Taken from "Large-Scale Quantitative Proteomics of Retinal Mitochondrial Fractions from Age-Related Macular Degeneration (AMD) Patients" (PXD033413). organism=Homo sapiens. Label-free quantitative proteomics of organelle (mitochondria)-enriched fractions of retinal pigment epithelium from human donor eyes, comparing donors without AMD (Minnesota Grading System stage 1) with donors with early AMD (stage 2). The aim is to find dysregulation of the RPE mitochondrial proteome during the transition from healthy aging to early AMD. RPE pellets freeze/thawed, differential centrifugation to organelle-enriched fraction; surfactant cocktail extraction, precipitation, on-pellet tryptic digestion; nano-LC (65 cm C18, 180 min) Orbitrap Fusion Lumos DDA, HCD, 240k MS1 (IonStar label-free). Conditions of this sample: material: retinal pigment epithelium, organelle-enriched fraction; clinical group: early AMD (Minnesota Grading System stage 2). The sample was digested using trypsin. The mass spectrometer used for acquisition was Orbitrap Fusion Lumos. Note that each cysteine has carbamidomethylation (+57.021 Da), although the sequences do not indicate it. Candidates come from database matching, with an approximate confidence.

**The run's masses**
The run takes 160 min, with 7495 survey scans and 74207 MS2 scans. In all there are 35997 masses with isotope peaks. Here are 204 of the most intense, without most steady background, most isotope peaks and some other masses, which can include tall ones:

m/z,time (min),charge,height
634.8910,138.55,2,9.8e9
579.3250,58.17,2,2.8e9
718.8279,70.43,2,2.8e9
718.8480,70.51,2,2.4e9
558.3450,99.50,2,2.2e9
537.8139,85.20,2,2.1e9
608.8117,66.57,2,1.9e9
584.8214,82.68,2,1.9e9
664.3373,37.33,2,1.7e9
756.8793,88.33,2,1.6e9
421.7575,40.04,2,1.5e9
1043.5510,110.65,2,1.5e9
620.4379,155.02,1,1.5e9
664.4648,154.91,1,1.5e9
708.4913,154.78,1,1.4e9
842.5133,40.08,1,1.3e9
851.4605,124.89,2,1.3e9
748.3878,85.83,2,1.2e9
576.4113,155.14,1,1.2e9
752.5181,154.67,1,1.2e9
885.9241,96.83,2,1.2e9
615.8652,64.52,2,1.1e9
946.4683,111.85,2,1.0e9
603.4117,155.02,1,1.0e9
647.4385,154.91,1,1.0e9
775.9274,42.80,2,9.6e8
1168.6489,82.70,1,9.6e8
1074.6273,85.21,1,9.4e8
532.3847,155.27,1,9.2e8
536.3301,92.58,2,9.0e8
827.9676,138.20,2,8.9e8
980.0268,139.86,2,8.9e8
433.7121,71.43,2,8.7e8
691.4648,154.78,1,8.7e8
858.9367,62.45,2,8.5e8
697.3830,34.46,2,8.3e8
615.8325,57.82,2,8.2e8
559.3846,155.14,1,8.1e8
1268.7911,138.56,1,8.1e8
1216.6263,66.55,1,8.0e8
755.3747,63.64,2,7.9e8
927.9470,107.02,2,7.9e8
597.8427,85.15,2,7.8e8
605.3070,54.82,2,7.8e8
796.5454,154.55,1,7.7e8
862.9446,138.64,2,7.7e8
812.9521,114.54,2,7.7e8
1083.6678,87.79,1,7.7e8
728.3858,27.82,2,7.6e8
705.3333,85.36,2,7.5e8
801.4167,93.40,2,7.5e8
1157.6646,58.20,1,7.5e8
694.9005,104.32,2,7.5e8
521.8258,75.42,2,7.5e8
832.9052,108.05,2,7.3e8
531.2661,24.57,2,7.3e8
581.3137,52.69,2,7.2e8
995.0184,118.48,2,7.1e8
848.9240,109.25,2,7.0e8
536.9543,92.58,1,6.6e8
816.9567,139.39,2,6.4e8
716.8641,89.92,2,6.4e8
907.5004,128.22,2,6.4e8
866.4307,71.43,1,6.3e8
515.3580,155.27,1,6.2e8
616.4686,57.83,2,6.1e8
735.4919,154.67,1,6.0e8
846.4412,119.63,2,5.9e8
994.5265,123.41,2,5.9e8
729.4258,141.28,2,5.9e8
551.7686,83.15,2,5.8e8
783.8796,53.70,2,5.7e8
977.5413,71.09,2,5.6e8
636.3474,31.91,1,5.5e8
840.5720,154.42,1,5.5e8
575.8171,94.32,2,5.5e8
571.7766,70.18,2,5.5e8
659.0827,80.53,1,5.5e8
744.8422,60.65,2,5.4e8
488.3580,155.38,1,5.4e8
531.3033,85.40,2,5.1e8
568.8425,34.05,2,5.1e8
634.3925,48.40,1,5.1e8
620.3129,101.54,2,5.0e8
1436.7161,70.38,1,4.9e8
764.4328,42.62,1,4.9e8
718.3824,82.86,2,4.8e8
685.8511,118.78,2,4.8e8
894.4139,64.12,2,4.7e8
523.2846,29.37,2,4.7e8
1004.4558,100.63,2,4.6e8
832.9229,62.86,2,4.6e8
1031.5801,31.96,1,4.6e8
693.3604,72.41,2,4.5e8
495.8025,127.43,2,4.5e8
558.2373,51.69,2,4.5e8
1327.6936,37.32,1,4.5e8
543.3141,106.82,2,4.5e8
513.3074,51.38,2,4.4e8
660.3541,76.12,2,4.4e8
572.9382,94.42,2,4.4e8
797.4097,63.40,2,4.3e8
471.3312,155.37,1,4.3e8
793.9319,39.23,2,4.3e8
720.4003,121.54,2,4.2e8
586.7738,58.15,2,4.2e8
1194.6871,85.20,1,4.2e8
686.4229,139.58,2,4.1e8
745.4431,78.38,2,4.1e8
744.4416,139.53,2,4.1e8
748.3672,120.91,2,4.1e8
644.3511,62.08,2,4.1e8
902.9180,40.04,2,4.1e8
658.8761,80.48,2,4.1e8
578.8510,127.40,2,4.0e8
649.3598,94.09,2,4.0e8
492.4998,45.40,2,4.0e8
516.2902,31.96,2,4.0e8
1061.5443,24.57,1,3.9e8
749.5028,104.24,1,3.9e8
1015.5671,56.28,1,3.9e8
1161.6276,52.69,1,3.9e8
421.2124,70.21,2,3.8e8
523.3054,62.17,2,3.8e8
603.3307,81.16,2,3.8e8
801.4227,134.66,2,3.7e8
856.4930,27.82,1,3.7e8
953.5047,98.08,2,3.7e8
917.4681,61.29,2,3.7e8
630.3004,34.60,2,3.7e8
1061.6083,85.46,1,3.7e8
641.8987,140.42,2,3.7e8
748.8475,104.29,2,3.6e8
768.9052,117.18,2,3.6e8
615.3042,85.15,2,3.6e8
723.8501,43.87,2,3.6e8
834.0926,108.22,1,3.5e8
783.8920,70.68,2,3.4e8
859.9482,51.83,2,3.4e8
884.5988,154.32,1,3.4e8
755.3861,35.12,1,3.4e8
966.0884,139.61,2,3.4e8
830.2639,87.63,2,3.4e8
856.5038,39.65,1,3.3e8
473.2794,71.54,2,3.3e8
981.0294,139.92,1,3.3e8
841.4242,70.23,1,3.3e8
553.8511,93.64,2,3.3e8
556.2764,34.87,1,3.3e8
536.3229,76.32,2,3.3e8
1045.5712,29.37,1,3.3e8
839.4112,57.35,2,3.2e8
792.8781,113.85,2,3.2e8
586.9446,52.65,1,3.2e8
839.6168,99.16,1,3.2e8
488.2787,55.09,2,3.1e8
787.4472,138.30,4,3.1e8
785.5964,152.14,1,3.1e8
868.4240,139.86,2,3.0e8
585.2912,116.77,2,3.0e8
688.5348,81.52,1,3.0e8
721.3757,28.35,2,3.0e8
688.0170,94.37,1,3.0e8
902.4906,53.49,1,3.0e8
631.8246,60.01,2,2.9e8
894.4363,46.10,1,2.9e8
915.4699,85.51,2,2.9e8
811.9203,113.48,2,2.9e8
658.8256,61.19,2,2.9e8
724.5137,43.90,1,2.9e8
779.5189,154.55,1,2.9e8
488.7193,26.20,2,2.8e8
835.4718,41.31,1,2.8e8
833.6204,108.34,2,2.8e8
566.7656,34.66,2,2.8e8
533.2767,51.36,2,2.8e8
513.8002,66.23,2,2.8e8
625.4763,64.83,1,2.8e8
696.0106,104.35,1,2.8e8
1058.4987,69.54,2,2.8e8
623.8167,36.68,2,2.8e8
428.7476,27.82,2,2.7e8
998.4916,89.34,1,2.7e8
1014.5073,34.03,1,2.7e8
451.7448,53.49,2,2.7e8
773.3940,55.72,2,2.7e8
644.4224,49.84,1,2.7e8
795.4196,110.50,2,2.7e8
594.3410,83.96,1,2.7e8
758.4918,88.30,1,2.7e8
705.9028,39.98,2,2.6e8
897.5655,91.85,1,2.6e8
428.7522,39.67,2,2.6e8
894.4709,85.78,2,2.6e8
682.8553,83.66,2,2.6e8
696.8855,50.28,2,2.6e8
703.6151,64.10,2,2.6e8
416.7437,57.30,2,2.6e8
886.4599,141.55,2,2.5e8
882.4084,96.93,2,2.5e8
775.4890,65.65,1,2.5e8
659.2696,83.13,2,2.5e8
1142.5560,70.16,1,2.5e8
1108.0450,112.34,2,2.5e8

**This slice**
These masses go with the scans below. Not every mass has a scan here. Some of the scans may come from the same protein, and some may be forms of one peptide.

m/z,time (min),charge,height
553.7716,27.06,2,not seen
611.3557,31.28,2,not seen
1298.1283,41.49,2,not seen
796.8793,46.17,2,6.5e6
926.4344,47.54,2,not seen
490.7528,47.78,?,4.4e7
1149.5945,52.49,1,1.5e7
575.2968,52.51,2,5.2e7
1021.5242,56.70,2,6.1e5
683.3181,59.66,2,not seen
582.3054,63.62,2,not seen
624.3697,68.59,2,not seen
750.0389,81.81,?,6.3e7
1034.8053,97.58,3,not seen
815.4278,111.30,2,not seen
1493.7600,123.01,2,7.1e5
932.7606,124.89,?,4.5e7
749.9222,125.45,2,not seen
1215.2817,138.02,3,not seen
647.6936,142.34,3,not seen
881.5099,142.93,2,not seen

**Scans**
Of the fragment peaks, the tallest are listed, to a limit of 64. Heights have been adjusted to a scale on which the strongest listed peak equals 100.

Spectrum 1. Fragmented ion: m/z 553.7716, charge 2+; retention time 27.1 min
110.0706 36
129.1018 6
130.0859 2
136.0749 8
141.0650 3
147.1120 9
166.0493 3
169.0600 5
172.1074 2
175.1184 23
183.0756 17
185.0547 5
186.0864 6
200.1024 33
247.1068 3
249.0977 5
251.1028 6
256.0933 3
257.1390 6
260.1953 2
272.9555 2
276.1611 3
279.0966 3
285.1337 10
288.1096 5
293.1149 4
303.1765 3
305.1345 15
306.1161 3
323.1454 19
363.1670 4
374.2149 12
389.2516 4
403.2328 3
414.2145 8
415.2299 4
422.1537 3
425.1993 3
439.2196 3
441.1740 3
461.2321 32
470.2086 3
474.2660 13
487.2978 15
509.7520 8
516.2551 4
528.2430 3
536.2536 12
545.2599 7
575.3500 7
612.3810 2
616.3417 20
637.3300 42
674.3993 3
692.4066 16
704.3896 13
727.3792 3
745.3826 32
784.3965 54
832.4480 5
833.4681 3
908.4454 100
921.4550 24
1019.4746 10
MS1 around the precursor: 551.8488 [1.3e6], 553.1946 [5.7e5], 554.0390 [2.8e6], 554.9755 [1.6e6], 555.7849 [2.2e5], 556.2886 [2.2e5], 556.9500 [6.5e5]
Best candidate: GQHFYAVER
Confidence: confident, 99%
Protein: Thyroid receptor-interacting protein 6 (TRIP6, Q15654)
Identified fragments: 110.0706 imm H, 136.0749 imm Y, 169.0600 b2-NH3+, 175.1184 y1+, 186.0864 b2+, 257.1390 HF-CO internal, 285.1337 HF internal, 305.1345 b3-H2O+, 306.1161 b3-NH3+, 323.1454 b3+, 403.2328 y3+, 461.2321 y7++, 470.2086 b4+, 474.2660 y4+, 516.2551 y8-H2O++, 545.2599 parent-NH3++, 637.3300 y5+, 784.3965 y6+, 921.4550 y7+
Likely co-fragmented peptide: AQYEEIAQR/2 at m/z 554.27, with 200.1024 b2+, 303.1765 y2+, 363.1670 b3+, 374.2149 y3+, 487.2978 y4+, 616.3417 y5+, 745.3826 y6+, 908.4454 y7+

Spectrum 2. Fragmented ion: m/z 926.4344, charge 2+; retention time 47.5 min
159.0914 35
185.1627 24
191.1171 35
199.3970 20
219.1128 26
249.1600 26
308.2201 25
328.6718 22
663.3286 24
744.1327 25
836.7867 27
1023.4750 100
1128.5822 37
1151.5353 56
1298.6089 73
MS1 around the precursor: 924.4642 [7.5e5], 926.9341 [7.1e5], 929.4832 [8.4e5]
Best candidate: FAATYFQGTTTHSYTR
Confidence: fairly confident, 90%
Protein: Unconventional myosin-VIIa (MYO7A, Q13402)
Identified fragments: 191.1171 a2+, 219.1128 b2+, 663.3286 y5+, 1023.4750 y9+, 1151.5353 y10+, 1298.6089 y11+

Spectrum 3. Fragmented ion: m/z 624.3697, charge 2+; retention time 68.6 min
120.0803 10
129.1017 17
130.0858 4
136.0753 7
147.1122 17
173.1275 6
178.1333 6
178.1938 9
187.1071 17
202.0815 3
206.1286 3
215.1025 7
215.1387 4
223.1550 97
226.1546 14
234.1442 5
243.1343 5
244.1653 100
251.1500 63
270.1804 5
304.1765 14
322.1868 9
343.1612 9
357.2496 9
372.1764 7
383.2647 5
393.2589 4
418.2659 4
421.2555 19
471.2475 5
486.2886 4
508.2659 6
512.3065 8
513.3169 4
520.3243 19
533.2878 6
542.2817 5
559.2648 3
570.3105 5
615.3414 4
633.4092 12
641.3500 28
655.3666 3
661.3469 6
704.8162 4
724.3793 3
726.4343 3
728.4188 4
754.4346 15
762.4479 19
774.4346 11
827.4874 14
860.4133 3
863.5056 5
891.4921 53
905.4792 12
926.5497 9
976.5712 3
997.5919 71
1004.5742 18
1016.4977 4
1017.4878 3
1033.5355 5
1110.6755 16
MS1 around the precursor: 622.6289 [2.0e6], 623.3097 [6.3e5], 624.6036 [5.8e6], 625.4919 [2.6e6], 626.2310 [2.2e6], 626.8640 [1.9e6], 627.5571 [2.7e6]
Best candidate: HIAVVLEEIPK
Confidence: confident, 99%
Protein: Syntaxin-binding protein 3 (STXBP3, O00186)
Identified fragments: 129.1017 y1-H2O+, 130.0858 y1-NH3+, 147.1122 y1+, 215.1387 LE-CO internal, 223.1550 a2+, 226.1546 y2-H2O+, 243.1343 LE internal, 244.1653 y2+, 251.1500 b2+, 270.1804 AVV internal, 304.1765 b3-H2O+, 322.1868 b3+, 357.2496 y3+, 372.1764 LEE internal, 383.2647 IAVV internal, 393.2589 a4+, 421.2555 b4+, 471.2475 VLEE internal, 486.2886 y4+, 520.3243 b5+, 633.4092 b6+, 728.4188 y6+, 762.4479 b7+, 827.4874 y7+, 891.4921 b8+, 926.5497 y8+, 997.5919 y9+, 1004.5742 b9+, 1110.6755 y10+

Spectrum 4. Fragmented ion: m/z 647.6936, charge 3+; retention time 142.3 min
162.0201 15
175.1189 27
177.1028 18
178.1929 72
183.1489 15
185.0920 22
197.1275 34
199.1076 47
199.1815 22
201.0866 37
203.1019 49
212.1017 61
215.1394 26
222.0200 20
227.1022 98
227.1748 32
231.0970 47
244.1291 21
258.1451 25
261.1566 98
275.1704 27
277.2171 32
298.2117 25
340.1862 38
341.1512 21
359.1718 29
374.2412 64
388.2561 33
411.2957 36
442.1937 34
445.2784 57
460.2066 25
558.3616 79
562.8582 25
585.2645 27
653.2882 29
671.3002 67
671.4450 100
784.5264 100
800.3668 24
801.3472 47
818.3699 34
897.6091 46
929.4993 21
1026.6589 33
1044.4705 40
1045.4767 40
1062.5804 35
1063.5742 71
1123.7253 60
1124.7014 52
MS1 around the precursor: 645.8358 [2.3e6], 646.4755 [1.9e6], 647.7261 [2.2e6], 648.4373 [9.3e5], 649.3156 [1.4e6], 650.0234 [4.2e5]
Best candidate: QTTEPNFPEILLIAINK
Confidence: confident, 99%
Protein: Unconventional myosin-VIIa (MYO7A, Q13402)
Identified fragments: 185.0920 TT-H2O internal, 199.1076 EP-CO internal, 199.1815 IL-CO internal, 203.1019 TT internal, 212.1017 b2-H2O+, 227.1022 EP internal, 227.1748 IL internal, 231.0970 TE internal, 244.1291 y2-NH3+, 261.1566 y2+, 298.2117 LIA internal, 340.1862 PEI internal, 359.1718 PNF internal, 374.2412 y3+, 411.2957 LLIA internal, 442.1937 b4-H2O+, 445.2784 y4+, 460.2066 b4+, 558.3616 y5+, 585.2645 PNFPE internal, 653.2882 b6-H2O+, 671.3002 b6+, 671.4450 y6+, 784.5264 y7+, 800.3668 b7-H2O+, 801.3472 b7-NH3+, 818.3699 b7+, 897.6091 y8+, 1026.6589 y9+, 1044.4705 b9+, 1045.4767 b9+ 13C, 1123.7253 y10+

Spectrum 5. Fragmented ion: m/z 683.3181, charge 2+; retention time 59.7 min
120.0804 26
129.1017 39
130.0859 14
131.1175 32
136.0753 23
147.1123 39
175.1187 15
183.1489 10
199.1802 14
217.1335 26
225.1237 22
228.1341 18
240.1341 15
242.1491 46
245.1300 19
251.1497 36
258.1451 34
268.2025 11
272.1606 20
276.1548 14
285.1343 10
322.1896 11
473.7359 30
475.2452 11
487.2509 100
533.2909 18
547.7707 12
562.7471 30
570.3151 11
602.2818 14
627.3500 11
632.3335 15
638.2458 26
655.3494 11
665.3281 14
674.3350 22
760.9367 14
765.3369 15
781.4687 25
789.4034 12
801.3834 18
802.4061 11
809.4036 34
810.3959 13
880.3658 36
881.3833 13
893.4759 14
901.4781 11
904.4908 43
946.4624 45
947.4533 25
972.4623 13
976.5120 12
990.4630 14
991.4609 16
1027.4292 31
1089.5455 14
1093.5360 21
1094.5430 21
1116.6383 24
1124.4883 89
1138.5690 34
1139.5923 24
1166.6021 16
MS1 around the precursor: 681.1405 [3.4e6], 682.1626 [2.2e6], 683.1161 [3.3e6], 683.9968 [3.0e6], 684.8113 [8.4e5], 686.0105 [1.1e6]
Best candidate: LQPFDYDPNEK
Confidence: confident, 99%
Protein: Vesicle-associated membrane protein-associated protein A (VAPA, Q9P0L0) (or a close relative)
Identified fragments: 120.0804 imm F, 129.1017 y1-H2O+, 130.0859 y1-NH3+, 136.0753 imm Y, 147.1123 y1+, 225.1237 b2-NH3+, 242.1491 b2+, 258.1451 y2-H2O+, 276.1548 y2+, 487.2509 y4+, 562.7471 y9++, 602.2818 y5+, 638.2458 PFDYD internal, 765.3369 y6+, 880.3658 y7+, 1027.4292 y8+, 1124.4883 y9+

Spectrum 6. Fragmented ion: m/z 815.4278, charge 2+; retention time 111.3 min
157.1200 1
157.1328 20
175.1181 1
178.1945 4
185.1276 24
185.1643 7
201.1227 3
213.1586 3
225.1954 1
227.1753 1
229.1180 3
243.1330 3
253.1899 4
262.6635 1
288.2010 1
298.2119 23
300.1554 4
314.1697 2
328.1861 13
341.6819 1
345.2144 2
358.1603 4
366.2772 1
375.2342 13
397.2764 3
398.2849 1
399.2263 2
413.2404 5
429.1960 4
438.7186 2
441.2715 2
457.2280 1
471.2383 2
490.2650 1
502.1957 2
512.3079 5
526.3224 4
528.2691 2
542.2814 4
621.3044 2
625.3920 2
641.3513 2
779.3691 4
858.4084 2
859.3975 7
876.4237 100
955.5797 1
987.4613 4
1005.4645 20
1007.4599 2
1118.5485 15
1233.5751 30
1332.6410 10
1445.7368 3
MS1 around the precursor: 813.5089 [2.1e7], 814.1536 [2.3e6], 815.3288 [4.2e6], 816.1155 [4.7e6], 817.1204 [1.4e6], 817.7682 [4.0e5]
Best candidate: AILVDLEPGTMDSVR(+14.02)
Confidence: tentative, 60%
Close rivals: AILVDLEPGTMD(+14.02)SVR, doubtful, 5%
The site of the modification is ambiguous.
Protein: Tubulin beta chain (TUBB, P07437) (or a close relative), if the peptide is right
Identified fragments (first sequence): 157.1328 a2+, 185.1276 b2+, 185.1643 LV-CO internal, 201.1227 DL-CO internal, 213.1586 LV internal, 227.1753 IL internal, 229.1180 DL internal, 243.1330 LE internal, 288.2010 y2+, 298.2119 b3+, 328.1861 LVD internal, 358.1603 DLE internal, 375.2342 y3+, 397.2764 b4+, 438.7186 y8++, 441.2715 ILVD internal, 457.2280 VDLE internal, 490.2650 y4+, 502.1957 PGTMD internal, 512.3079 b5+, 621.3044 y5+, 625.3920 b6+, 779.3691 y7+, 858.4084 y8-H2O+, 859.3975 y8-NH3+, 876.4237 y8+, 987.4613 y9-H2O+, 1005.4645 y9+, 1118.5485 y10+, 1233.5751 y11+, 1332.6410 y12+, 1445.7368 y13+

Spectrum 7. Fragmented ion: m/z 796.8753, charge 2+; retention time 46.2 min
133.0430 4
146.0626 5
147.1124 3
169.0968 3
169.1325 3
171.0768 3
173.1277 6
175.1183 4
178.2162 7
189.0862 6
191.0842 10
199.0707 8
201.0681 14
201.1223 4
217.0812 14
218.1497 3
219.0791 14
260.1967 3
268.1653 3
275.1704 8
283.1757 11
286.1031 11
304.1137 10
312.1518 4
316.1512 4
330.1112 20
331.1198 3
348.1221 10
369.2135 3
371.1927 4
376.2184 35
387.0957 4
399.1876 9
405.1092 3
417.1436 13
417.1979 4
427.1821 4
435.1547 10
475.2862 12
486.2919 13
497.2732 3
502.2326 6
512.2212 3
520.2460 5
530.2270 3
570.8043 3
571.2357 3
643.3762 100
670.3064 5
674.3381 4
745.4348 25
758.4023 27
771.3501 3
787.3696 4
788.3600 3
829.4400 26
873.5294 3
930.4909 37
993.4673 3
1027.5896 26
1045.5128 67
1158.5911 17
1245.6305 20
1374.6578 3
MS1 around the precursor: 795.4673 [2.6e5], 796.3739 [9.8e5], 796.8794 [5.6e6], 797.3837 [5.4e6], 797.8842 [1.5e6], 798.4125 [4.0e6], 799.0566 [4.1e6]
Best candidate: MSESLDTADPAVTGAK
Confidence: confident, 99%
Protein: Ras-related protein Rab-3A (RAB3A, P20336)
Identified fragments: 147.1124 y1+, 169.0968 PA internal, 189.0862 SE-CO internal, 191.0842 a2+, 199.0707 SE-H2O internal, 201.0681 b2-H2O+, 201.1223 y2-NH3+, 217.0812 SE internal, 218.1497 y2+, 219.0791 b2+, 268.1653 PAV internal, 275.1704 y3+, 286.1031 SES-H2O internal, 304.1137 SES internal, 316.1512 SLD internal, 330.1112 b3-H2O+, 348.1221 b3+, 369.2135 PAVT internal, 371.1927 y8-NH3++, 376.2184 y4+, 417.1436 b4-H2O+, 417.1979 SESL internal, 435.1547 b4+, 475.2862 y5+, 497.2732 PAVTGA internal, 530.2270 b5-H2O+, 643.3762 y7+, 758.4023 y8+, 788.3600 parent-NH3++, 829.4400 y9+, 930.4909 y10+, 1045.5128 y11+, 1158.5911 y12+, 1245.6305 y13+

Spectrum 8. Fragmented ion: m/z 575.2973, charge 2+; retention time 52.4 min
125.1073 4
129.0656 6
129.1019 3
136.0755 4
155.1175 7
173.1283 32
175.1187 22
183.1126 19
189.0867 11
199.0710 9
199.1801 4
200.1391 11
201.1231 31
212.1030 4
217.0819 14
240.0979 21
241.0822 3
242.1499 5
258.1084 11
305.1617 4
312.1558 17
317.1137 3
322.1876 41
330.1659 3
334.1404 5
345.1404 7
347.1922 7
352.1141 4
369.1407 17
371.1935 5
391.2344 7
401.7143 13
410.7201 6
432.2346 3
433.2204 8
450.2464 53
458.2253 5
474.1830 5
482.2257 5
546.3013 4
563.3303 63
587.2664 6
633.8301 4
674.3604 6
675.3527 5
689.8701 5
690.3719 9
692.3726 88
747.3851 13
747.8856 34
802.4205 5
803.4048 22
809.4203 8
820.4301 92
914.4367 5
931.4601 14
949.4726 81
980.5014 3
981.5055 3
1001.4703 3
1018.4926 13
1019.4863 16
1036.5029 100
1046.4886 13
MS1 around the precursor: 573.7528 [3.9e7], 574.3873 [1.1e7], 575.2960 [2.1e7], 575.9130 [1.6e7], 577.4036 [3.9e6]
Best candidate: LSEQELQFR
Confidence: confident, 99%
Protein: MICOS complex subunit MIC60 (IMMT, Q16891)
Identified fragments: 173.1283 a2+, 175.1187 y1+, 183.1126 b2-H2O+, 189.0867 SE-CO internal, 199.0710 SE-H2O internal, 201.1231 b2+, 217.0819 SE internal, 240.0979 EQ-H2O internal, 242.1499 LQ internal, 258.1084 EQ internal, 305.1617 y2-NH3+, 312.1558 b3-H2O+, 322.1876 y2+, 330.1659 b3+, 345.1404 SEQ internal, 371.1935 QEL internal, 401.7143 y6-H2O++, 410.7201 y6++, 432.2346 y3-H2O+, 433.2204 y3-NH3+, 450.2464 y3+, 458.2253 b4+, 474.1830 SEQE internal, 546.3013 y4-NH3+, 563.3303 y4+, 587.2664 b5+, 674.3604 y5-H2O+, 675.3527 y5-NH3+, 692.3726 y5+, 802.4205 y6-H2O+, 803.4048 y6-NH3+, 820.4301 y6+, 931.4601 y7-H2O+, 949.4726 y7+, 1018.4926 y8-H2O+, 1019.4863 y8-NH3+, 1036.5029 y8+

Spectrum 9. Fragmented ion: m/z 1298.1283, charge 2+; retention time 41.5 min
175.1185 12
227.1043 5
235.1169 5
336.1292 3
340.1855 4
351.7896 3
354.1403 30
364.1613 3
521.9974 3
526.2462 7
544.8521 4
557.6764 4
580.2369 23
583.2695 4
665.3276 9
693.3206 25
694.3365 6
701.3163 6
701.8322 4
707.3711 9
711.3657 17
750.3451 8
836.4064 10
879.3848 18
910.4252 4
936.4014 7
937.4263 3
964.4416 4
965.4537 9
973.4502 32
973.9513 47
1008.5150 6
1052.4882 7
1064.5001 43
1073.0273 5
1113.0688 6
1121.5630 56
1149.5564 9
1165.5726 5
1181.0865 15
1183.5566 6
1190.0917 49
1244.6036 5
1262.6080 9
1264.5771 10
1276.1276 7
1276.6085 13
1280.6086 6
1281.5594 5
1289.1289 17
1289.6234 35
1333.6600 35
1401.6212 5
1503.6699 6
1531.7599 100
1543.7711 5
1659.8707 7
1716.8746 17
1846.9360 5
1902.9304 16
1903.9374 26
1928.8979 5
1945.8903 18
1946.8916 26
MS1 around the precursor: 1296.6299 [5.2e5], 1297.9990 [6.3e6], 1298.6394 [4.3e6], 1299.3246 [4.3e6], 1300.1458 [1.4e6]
Best candidate: TDHPEIGEGKPTPALSEEASSSSIR
Confidence: confident, 99%
Protein: MICOS complex subunit MIC60 (IMMT, Q16891)
Identified fragments: 175.1185 y1+, 227.1043 PE internal, 235.1169 HP internal, 336.1292 b3-H2O+, 340.1855 PEI internal, 354.1403 b3+, 364.1613 HPE internal, 580.2369 b5+, 583.2695 PEIGEG internal, 665.3276 a6+, 693.3206 b6+, 707.3711 y7+, 750.3451 b7+, 836.4064 y8+, 879.3848 b8+, 936.4014 b9+, 965.4537 y9+, 1008.5150 y20++, 1052.4882 y10+, 1064.5001 b10+, 1073.0273 y21++, 1121.5630 y22++, 1165.5726 y11+, 1181.0865 y23-H2O++, 1190.0917 y23++, 1244.6036 b12-H2O+, 1262.6080 b12+, 1289.1289 parent-H2O++, 1289.6234 parent-NH3++, 1333.6600 y13+, 1531.7599 y15+, 1543.7711 b15+, 1659.8707 y16+, 1716.8746 y17+, 1902.9304 y19+, 1903.9374 y19+ 13C

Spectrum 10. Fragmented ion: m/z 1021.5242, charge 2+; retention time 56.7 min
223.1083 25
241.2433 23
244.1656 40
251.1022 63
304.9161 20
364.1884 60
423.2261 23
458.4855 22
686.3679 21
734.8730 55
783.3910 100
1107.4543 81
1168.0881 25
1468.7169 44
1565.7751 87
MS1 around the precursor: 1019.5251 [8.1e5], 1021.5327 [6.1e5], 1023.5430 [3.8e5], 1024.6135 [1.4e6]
Best candidate: SYLLPPPQTDDKINSEPK
Confidence: fairly confident, 90%
Protein: Myotubularin-related protein 10 (MTMR10, Q9NXD2)
Identified fragments: 223.1083 a2+, 244.1656 y2+, 251.1022 b2+, 364.1884 b3+, 734.8730 y13++, 783.3910 y14++, 1468.7169 y13+, 1565.7751 y14+

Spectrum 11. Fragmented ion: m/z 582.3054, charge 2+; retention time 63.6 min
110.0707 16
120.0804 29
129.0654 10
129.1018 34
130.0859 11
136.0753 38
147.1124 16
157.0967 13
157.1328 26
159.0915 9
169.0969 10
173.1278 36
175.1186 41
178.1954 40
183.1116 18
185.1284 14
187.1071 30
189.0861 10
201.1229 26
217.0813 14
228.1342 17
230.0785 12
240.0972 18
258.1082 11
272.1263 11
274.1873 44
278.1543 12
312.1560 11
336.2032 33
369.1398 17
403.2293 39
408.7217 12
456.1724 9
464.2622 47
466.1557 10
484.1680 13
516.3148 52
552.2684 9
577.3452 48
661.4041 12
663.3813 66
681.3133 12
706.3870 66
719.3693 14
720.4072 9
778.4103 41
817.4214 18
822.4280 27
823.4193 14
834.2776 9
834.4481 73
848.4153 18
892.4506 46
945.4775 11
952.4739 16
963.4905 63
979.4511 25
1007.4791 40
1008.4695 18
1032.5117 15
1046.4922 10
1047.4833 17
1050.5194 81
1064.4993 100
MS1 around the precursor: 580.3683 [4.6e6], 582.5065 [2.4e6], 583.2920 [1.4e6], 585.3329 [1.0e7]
Best candidate: LSEQELQFR(+14.02)
Confidence: doubtful, 35%
Protein: MICOS complex subunit MIC60 (IMMT, Q16891), if the peptide is right
Identified fragments: 120.0804 imm F, 173.1278 a2+, 183.1116 b2-H2O+, 201.1229 b2+, 312.1560 b3-H2O+, 336.2032 y2+, 408.7217 y6-H2O++, 464.2622 y3+, 577.3452 y4+, 706.3870 y5+, 817.4214 y6-NH3+, 834.4481 y6+, 945.4775 y7-H2O+, 963.4905 y7+, 1032.5117 y8-H2O+, 1050.5194 y8+

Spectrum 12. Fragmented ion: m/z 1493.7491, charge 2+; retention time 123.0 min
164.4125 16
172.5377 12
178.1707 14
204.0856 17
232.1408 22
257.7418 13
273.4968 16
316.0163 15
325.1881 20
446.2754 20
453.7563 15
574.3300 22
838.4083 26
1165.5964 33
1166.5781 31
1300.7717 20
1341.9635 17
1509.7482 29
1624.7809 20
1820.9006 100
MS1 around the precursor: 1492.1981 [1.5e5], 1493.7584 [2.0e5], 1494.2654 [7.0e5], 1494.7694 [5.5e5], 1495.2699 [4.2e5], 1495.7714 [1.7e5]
Best candidate: TVQPVAMGPDGLPVDASSVSNNYIQTLGR
Confidence: fairly confident, 90%
Protein: Catenin delta-1 (CTNND1, O60716)
Identified fragments: 232.1408 y2+, 325.1881 VQP internal, 446.2754 y4+, 574.3300 y5+, 1165.5964 y10+, 1166.5781 b12+, 1509.7482 y14+, 1624.7809 y15+, 1820.9006 y17+

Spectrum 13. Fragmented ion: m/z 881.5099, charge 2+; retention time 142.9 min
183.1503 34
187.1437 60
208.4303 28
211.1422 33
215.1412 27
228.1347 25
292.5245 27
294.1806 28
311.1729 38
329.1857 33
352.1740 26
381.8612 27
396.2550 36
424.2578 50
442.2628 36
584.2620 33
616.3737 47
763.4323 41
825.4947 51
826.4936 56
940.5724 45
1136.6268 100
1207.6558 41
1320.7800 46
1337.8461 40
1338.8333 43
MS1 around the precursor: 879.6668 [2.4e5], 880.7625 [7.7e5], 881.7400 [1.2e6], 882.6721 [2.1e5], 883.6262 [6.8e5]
Best candidate: TLGGILAPIYFGALIDK
Confidence: fairly confident, 90%
Protein: Solute carrier organic anion transporter family member 1B3 (SLCO1B3, Q9NPD5)
Identified fragments: 187.1437 a2+, 215.1412 b2+, 228.1347 LGG internal, 311.1729 b4-H2O+, 329.1857 b4+, 424.2578 b5-H2O+, 442.2628 b5+, 616.3737 y6+, 763.4323 y7+, 1136.6268 y10+, 1207.6558 y11+, 1320.7800 y12+

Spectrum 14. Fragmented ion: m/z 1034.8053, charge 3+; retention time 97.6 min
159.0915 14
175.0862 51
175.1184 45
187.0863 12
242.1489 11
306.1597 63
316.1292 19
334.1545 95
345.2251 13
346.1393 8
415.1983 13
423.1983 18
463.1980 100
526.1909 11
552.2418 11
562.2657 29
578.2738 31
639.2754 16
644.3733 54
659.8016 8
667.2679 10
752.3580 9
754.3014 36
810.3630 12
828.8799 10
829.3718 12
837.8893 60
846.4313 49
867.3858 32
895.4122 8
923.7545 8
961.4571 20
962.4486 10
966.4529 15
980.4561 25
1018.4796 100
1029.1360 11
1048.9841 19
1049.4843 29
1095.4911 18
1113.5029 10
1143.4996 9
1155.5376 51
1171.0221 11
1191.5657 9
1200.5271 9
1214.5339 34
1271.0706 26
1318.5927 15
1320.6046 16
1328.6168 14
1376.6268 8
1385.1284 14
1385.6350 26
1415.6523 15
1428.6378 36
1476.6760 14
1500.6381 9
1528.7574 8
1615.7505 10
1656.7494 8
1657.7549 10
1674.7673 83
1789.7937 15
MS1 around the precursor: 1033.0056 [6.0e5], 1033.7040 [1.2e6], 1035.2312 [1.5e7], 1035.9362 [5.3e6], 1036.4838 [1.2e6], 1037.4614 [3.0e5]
Best candidate: FWEVISDEHGIDPTGTYHGDSDLQLDR
Confidence: confident, 99%
Protein: Tubulin beta chain (TUBB, P07437)
Identified fragments: 159.0915 imm W, 175.1184 y1+, 242.1489 LQ internal, 306.1597 a2+, 316.1292 WE internal, 334.1545 b2+, 415.1983 WEV internal, 423.1983 HGID internal, 463.1980 b3+, 562.2657 b4+, 578.2738 y10++, 644.3733 y5+, 659.8016 y11++, 828.8799 y15-H2O++, 829.3718 y15-NH3++, 837.8893 y15++, 846.4313 y7+, 895.4122 y16++, 923.7545 y25+++, 961.4571 y8+, 980.4561 y18++, 1018.4796 y9+, 1029.1360 parent-NH3+++, 1048.9841 y19++, 1049.4843 y19++ 13C, 1113.5029 y20++, 1143.4996 b9+, 1155.5376 y10+, 1171.0221 y21++, 1200.5271 b10+, 1214.5339 y22++, 1271.0706 y23++, 1318.5927 y11+, 1320.6046 y24++, 1376.6268 y25-NH3++, 1385.1284 y25++, 1385.6350 y25++ 13C, 1428.6378 b12+, 1476.6760 y13+, 1656.7494 y15-H2O+, 1657.7549 y15-NH3+, 1674.7673 y15+, 1789.7937 y16+

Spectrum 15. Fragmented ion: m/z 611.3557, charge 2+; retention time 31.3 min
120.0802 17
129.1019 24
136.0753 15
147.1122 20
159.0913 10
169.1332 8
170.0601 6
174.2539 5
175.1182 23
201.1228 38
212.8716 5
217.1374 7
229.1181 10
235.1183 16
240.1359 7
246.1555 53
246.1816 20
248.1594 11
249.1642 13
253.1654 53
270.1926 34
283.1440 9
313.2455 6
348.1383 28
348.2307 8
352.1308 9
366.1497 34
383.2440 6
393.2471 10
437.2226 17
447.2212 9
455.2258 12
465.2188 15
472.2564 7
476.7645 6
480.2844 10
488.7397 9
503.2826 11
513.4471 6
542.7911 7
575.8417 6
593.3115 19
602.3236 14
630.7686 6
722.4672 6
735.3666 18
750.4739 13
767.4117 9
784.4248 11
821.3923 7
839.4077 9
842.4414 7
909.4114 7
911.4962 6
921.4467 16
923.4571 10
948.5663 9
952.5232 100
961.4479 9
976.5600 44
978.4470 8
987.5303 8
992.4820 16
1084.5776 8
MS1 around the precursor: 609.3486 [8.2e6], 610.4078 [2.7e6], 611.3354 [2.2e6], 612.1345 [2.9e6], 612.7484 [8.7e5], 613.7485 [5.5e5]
Best candidate: LRPAAAGLPEAR
Confidence: fairly confident, 90%
Protein: ATP-binding cassette sub-family B member 10, mitochondrial (ABCB10, Q9NRK6)
Identified fragments: 175.1182 y1+, 240.1359 PAA internal, 246.1555 y2+, 253.1654 b2-NH3+, 270.1926 b2+, 455.2258 y4-NH3+, 472.2564 y4+, 476.7645 y10++, 722.4672 a8+, 750.4739 b8+, 767.4117 y8-NH3+, 784.4248 y8+, 948.5663 a10+, 952.5232 y10+, 976.5600 b10+

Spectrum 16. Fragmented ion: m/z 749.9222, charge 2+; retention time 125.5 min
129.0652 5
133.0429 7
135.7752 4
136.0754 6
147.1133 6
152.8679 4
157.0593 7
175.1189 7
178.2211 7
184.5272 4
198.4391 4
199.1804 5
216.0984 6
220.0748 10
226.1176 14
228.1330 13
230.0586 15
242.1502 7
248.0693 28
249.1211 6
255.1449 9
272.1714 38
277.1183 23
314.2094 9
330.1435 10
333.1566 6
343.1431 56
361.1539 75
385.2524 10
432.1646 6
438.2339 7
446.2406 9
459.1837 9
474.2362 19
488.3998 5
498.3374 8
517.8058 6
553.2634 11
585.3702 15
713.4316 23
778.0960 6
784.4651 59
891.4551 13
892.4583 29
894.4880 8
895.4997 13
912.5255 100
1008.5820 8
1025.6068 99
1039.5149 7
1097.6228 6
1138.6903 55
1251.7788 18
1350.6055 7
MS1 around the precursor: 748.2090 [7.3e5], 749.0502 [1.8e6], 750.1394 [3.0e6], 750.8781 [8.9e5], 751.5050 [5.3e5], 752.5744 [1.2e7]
Best candidate: CSLLLQAQSLLPR
Confidence: confident, 99%
Protein: Receptor for retinol uptake STRA6 (STRA6, Q9BX79)
Identified fragments: 133.0429 a1+, 175.1189 y1+, 216.0984 QS internal, 220.0748 a2+, 230.0586 b2-H2O+, 242.1502 LQ internal, 248.0693 b2+, 255.1449 y2-NH3+, 272.1714 y2+, 333.1566 a3+, 343.1431 b3-H2O+, 361.1539 b3+, 385.2524 y3+, 446.2406 a4+, 474.2362 b4+, 498.3374 y4+, 585.3702 y5+, 713.4316 y6+, 784.4651 y7+, 895.4997 y8-NH3+, 912.5255 y8+, 1008.5820 y9-NH3+, 1025.6068 y9+, 1138.6903 y10+, 1251.7788 y11+

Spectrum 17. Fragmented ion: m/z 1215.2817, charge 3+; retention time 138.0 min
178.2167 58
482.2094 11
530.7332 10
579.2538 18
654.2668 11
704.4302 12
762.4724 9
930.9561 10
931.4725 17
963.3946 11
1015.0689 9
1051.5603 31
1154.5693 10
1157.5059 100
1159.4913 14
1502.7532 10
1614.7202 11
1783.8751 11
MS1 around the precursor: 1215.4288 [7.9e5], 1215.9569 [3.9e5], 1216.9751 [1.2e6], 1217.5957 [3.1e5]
Best candidate: TQVLSPATAGSSSSDIAPLPPPVTLVPPPPDTMSCR
Confidence: tentative, 60%
Protein: Syntaxin-5 (STX5, Q13190), if the peptide is right
Identified fragments: 482.2094 y8++, 530.7332 y9++, 579.2538 y10++, 654.2668 y5+, 930.9561 y17++, 963.3946 y8+, 1157.5059 y10+, 1502.7532 b16+, 1783.8751 b19+

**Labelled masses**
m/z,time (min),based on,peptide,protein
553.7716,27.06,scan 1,GQHFYAVER,TRIP6
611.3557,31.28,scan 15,LRPAAAGLPEAR,ABCB10
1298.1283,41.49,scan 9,TDHPEIGEGKPTPALSEEASSSSIR,IMMT
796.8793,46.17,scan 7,MSESLDTADPAVTGAK,RAB3A
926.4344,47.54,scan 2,FAATYFQGTTTHSYTR,MYO7A
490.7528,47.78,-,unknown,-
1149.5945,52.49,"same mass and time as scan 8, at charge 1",LSEQELQFR,IMMT
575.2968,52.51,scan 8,LSEQELQFR,IMMT
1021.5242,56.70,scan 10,SYLLPPPQTDDKINSEPK,MTMR10
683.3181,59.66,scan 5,LQPFDYDPNEK,VAPA (or a close relative)
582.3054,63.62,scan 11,LSEQELQFR(+14.02) (only a guess),"IMMT, if the peptide is right"
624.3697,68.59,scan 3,HIAVVLEEIPK,STXBP3
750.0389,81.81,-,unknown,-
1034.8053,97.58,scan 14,FWEVISDEHGIDPTGTYHGDSDLQLDR,TUBB
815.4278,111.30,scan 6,AILVDLEPGTMDSVR(+14.02) (uncertain),"TUBB (or a close relative), if the peptide is right"
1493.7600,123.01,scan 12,TVQPVAMGPDGLPVDASSVSNNYIQTLGR,CTNND1
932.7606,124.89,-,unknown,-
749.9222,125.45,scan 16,CSLLLQAQSLLPR,STRA6
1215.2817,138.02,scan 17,TQVLSPATAGSSSSDIAPLPPPVTLVPPPPDTMSCR (uncertain),"STX5, if the peptide is right"
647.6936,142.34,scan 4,QTTEPNFPEILLIAINK,MYO7A
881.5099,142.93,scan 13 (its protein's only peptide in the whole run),TLGGILAPIYFGALIDK,SLCO1B3 (rests on one peptide)

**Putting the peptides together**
- Scans 2 and 4: 2 peptides of Unconventional myosin-VIIa (MYO7A, Q13402). These scans cover residues 1004-1019 and 2119-2135 of its 2215 residues.
- Scans 8 and 9: 2 peptides of MICOS complex subunit MIC60 (IMMT, Q16891). These scans cover residues 171-195 and 517-525 of its 758 residues. Scan 11 may belong here too.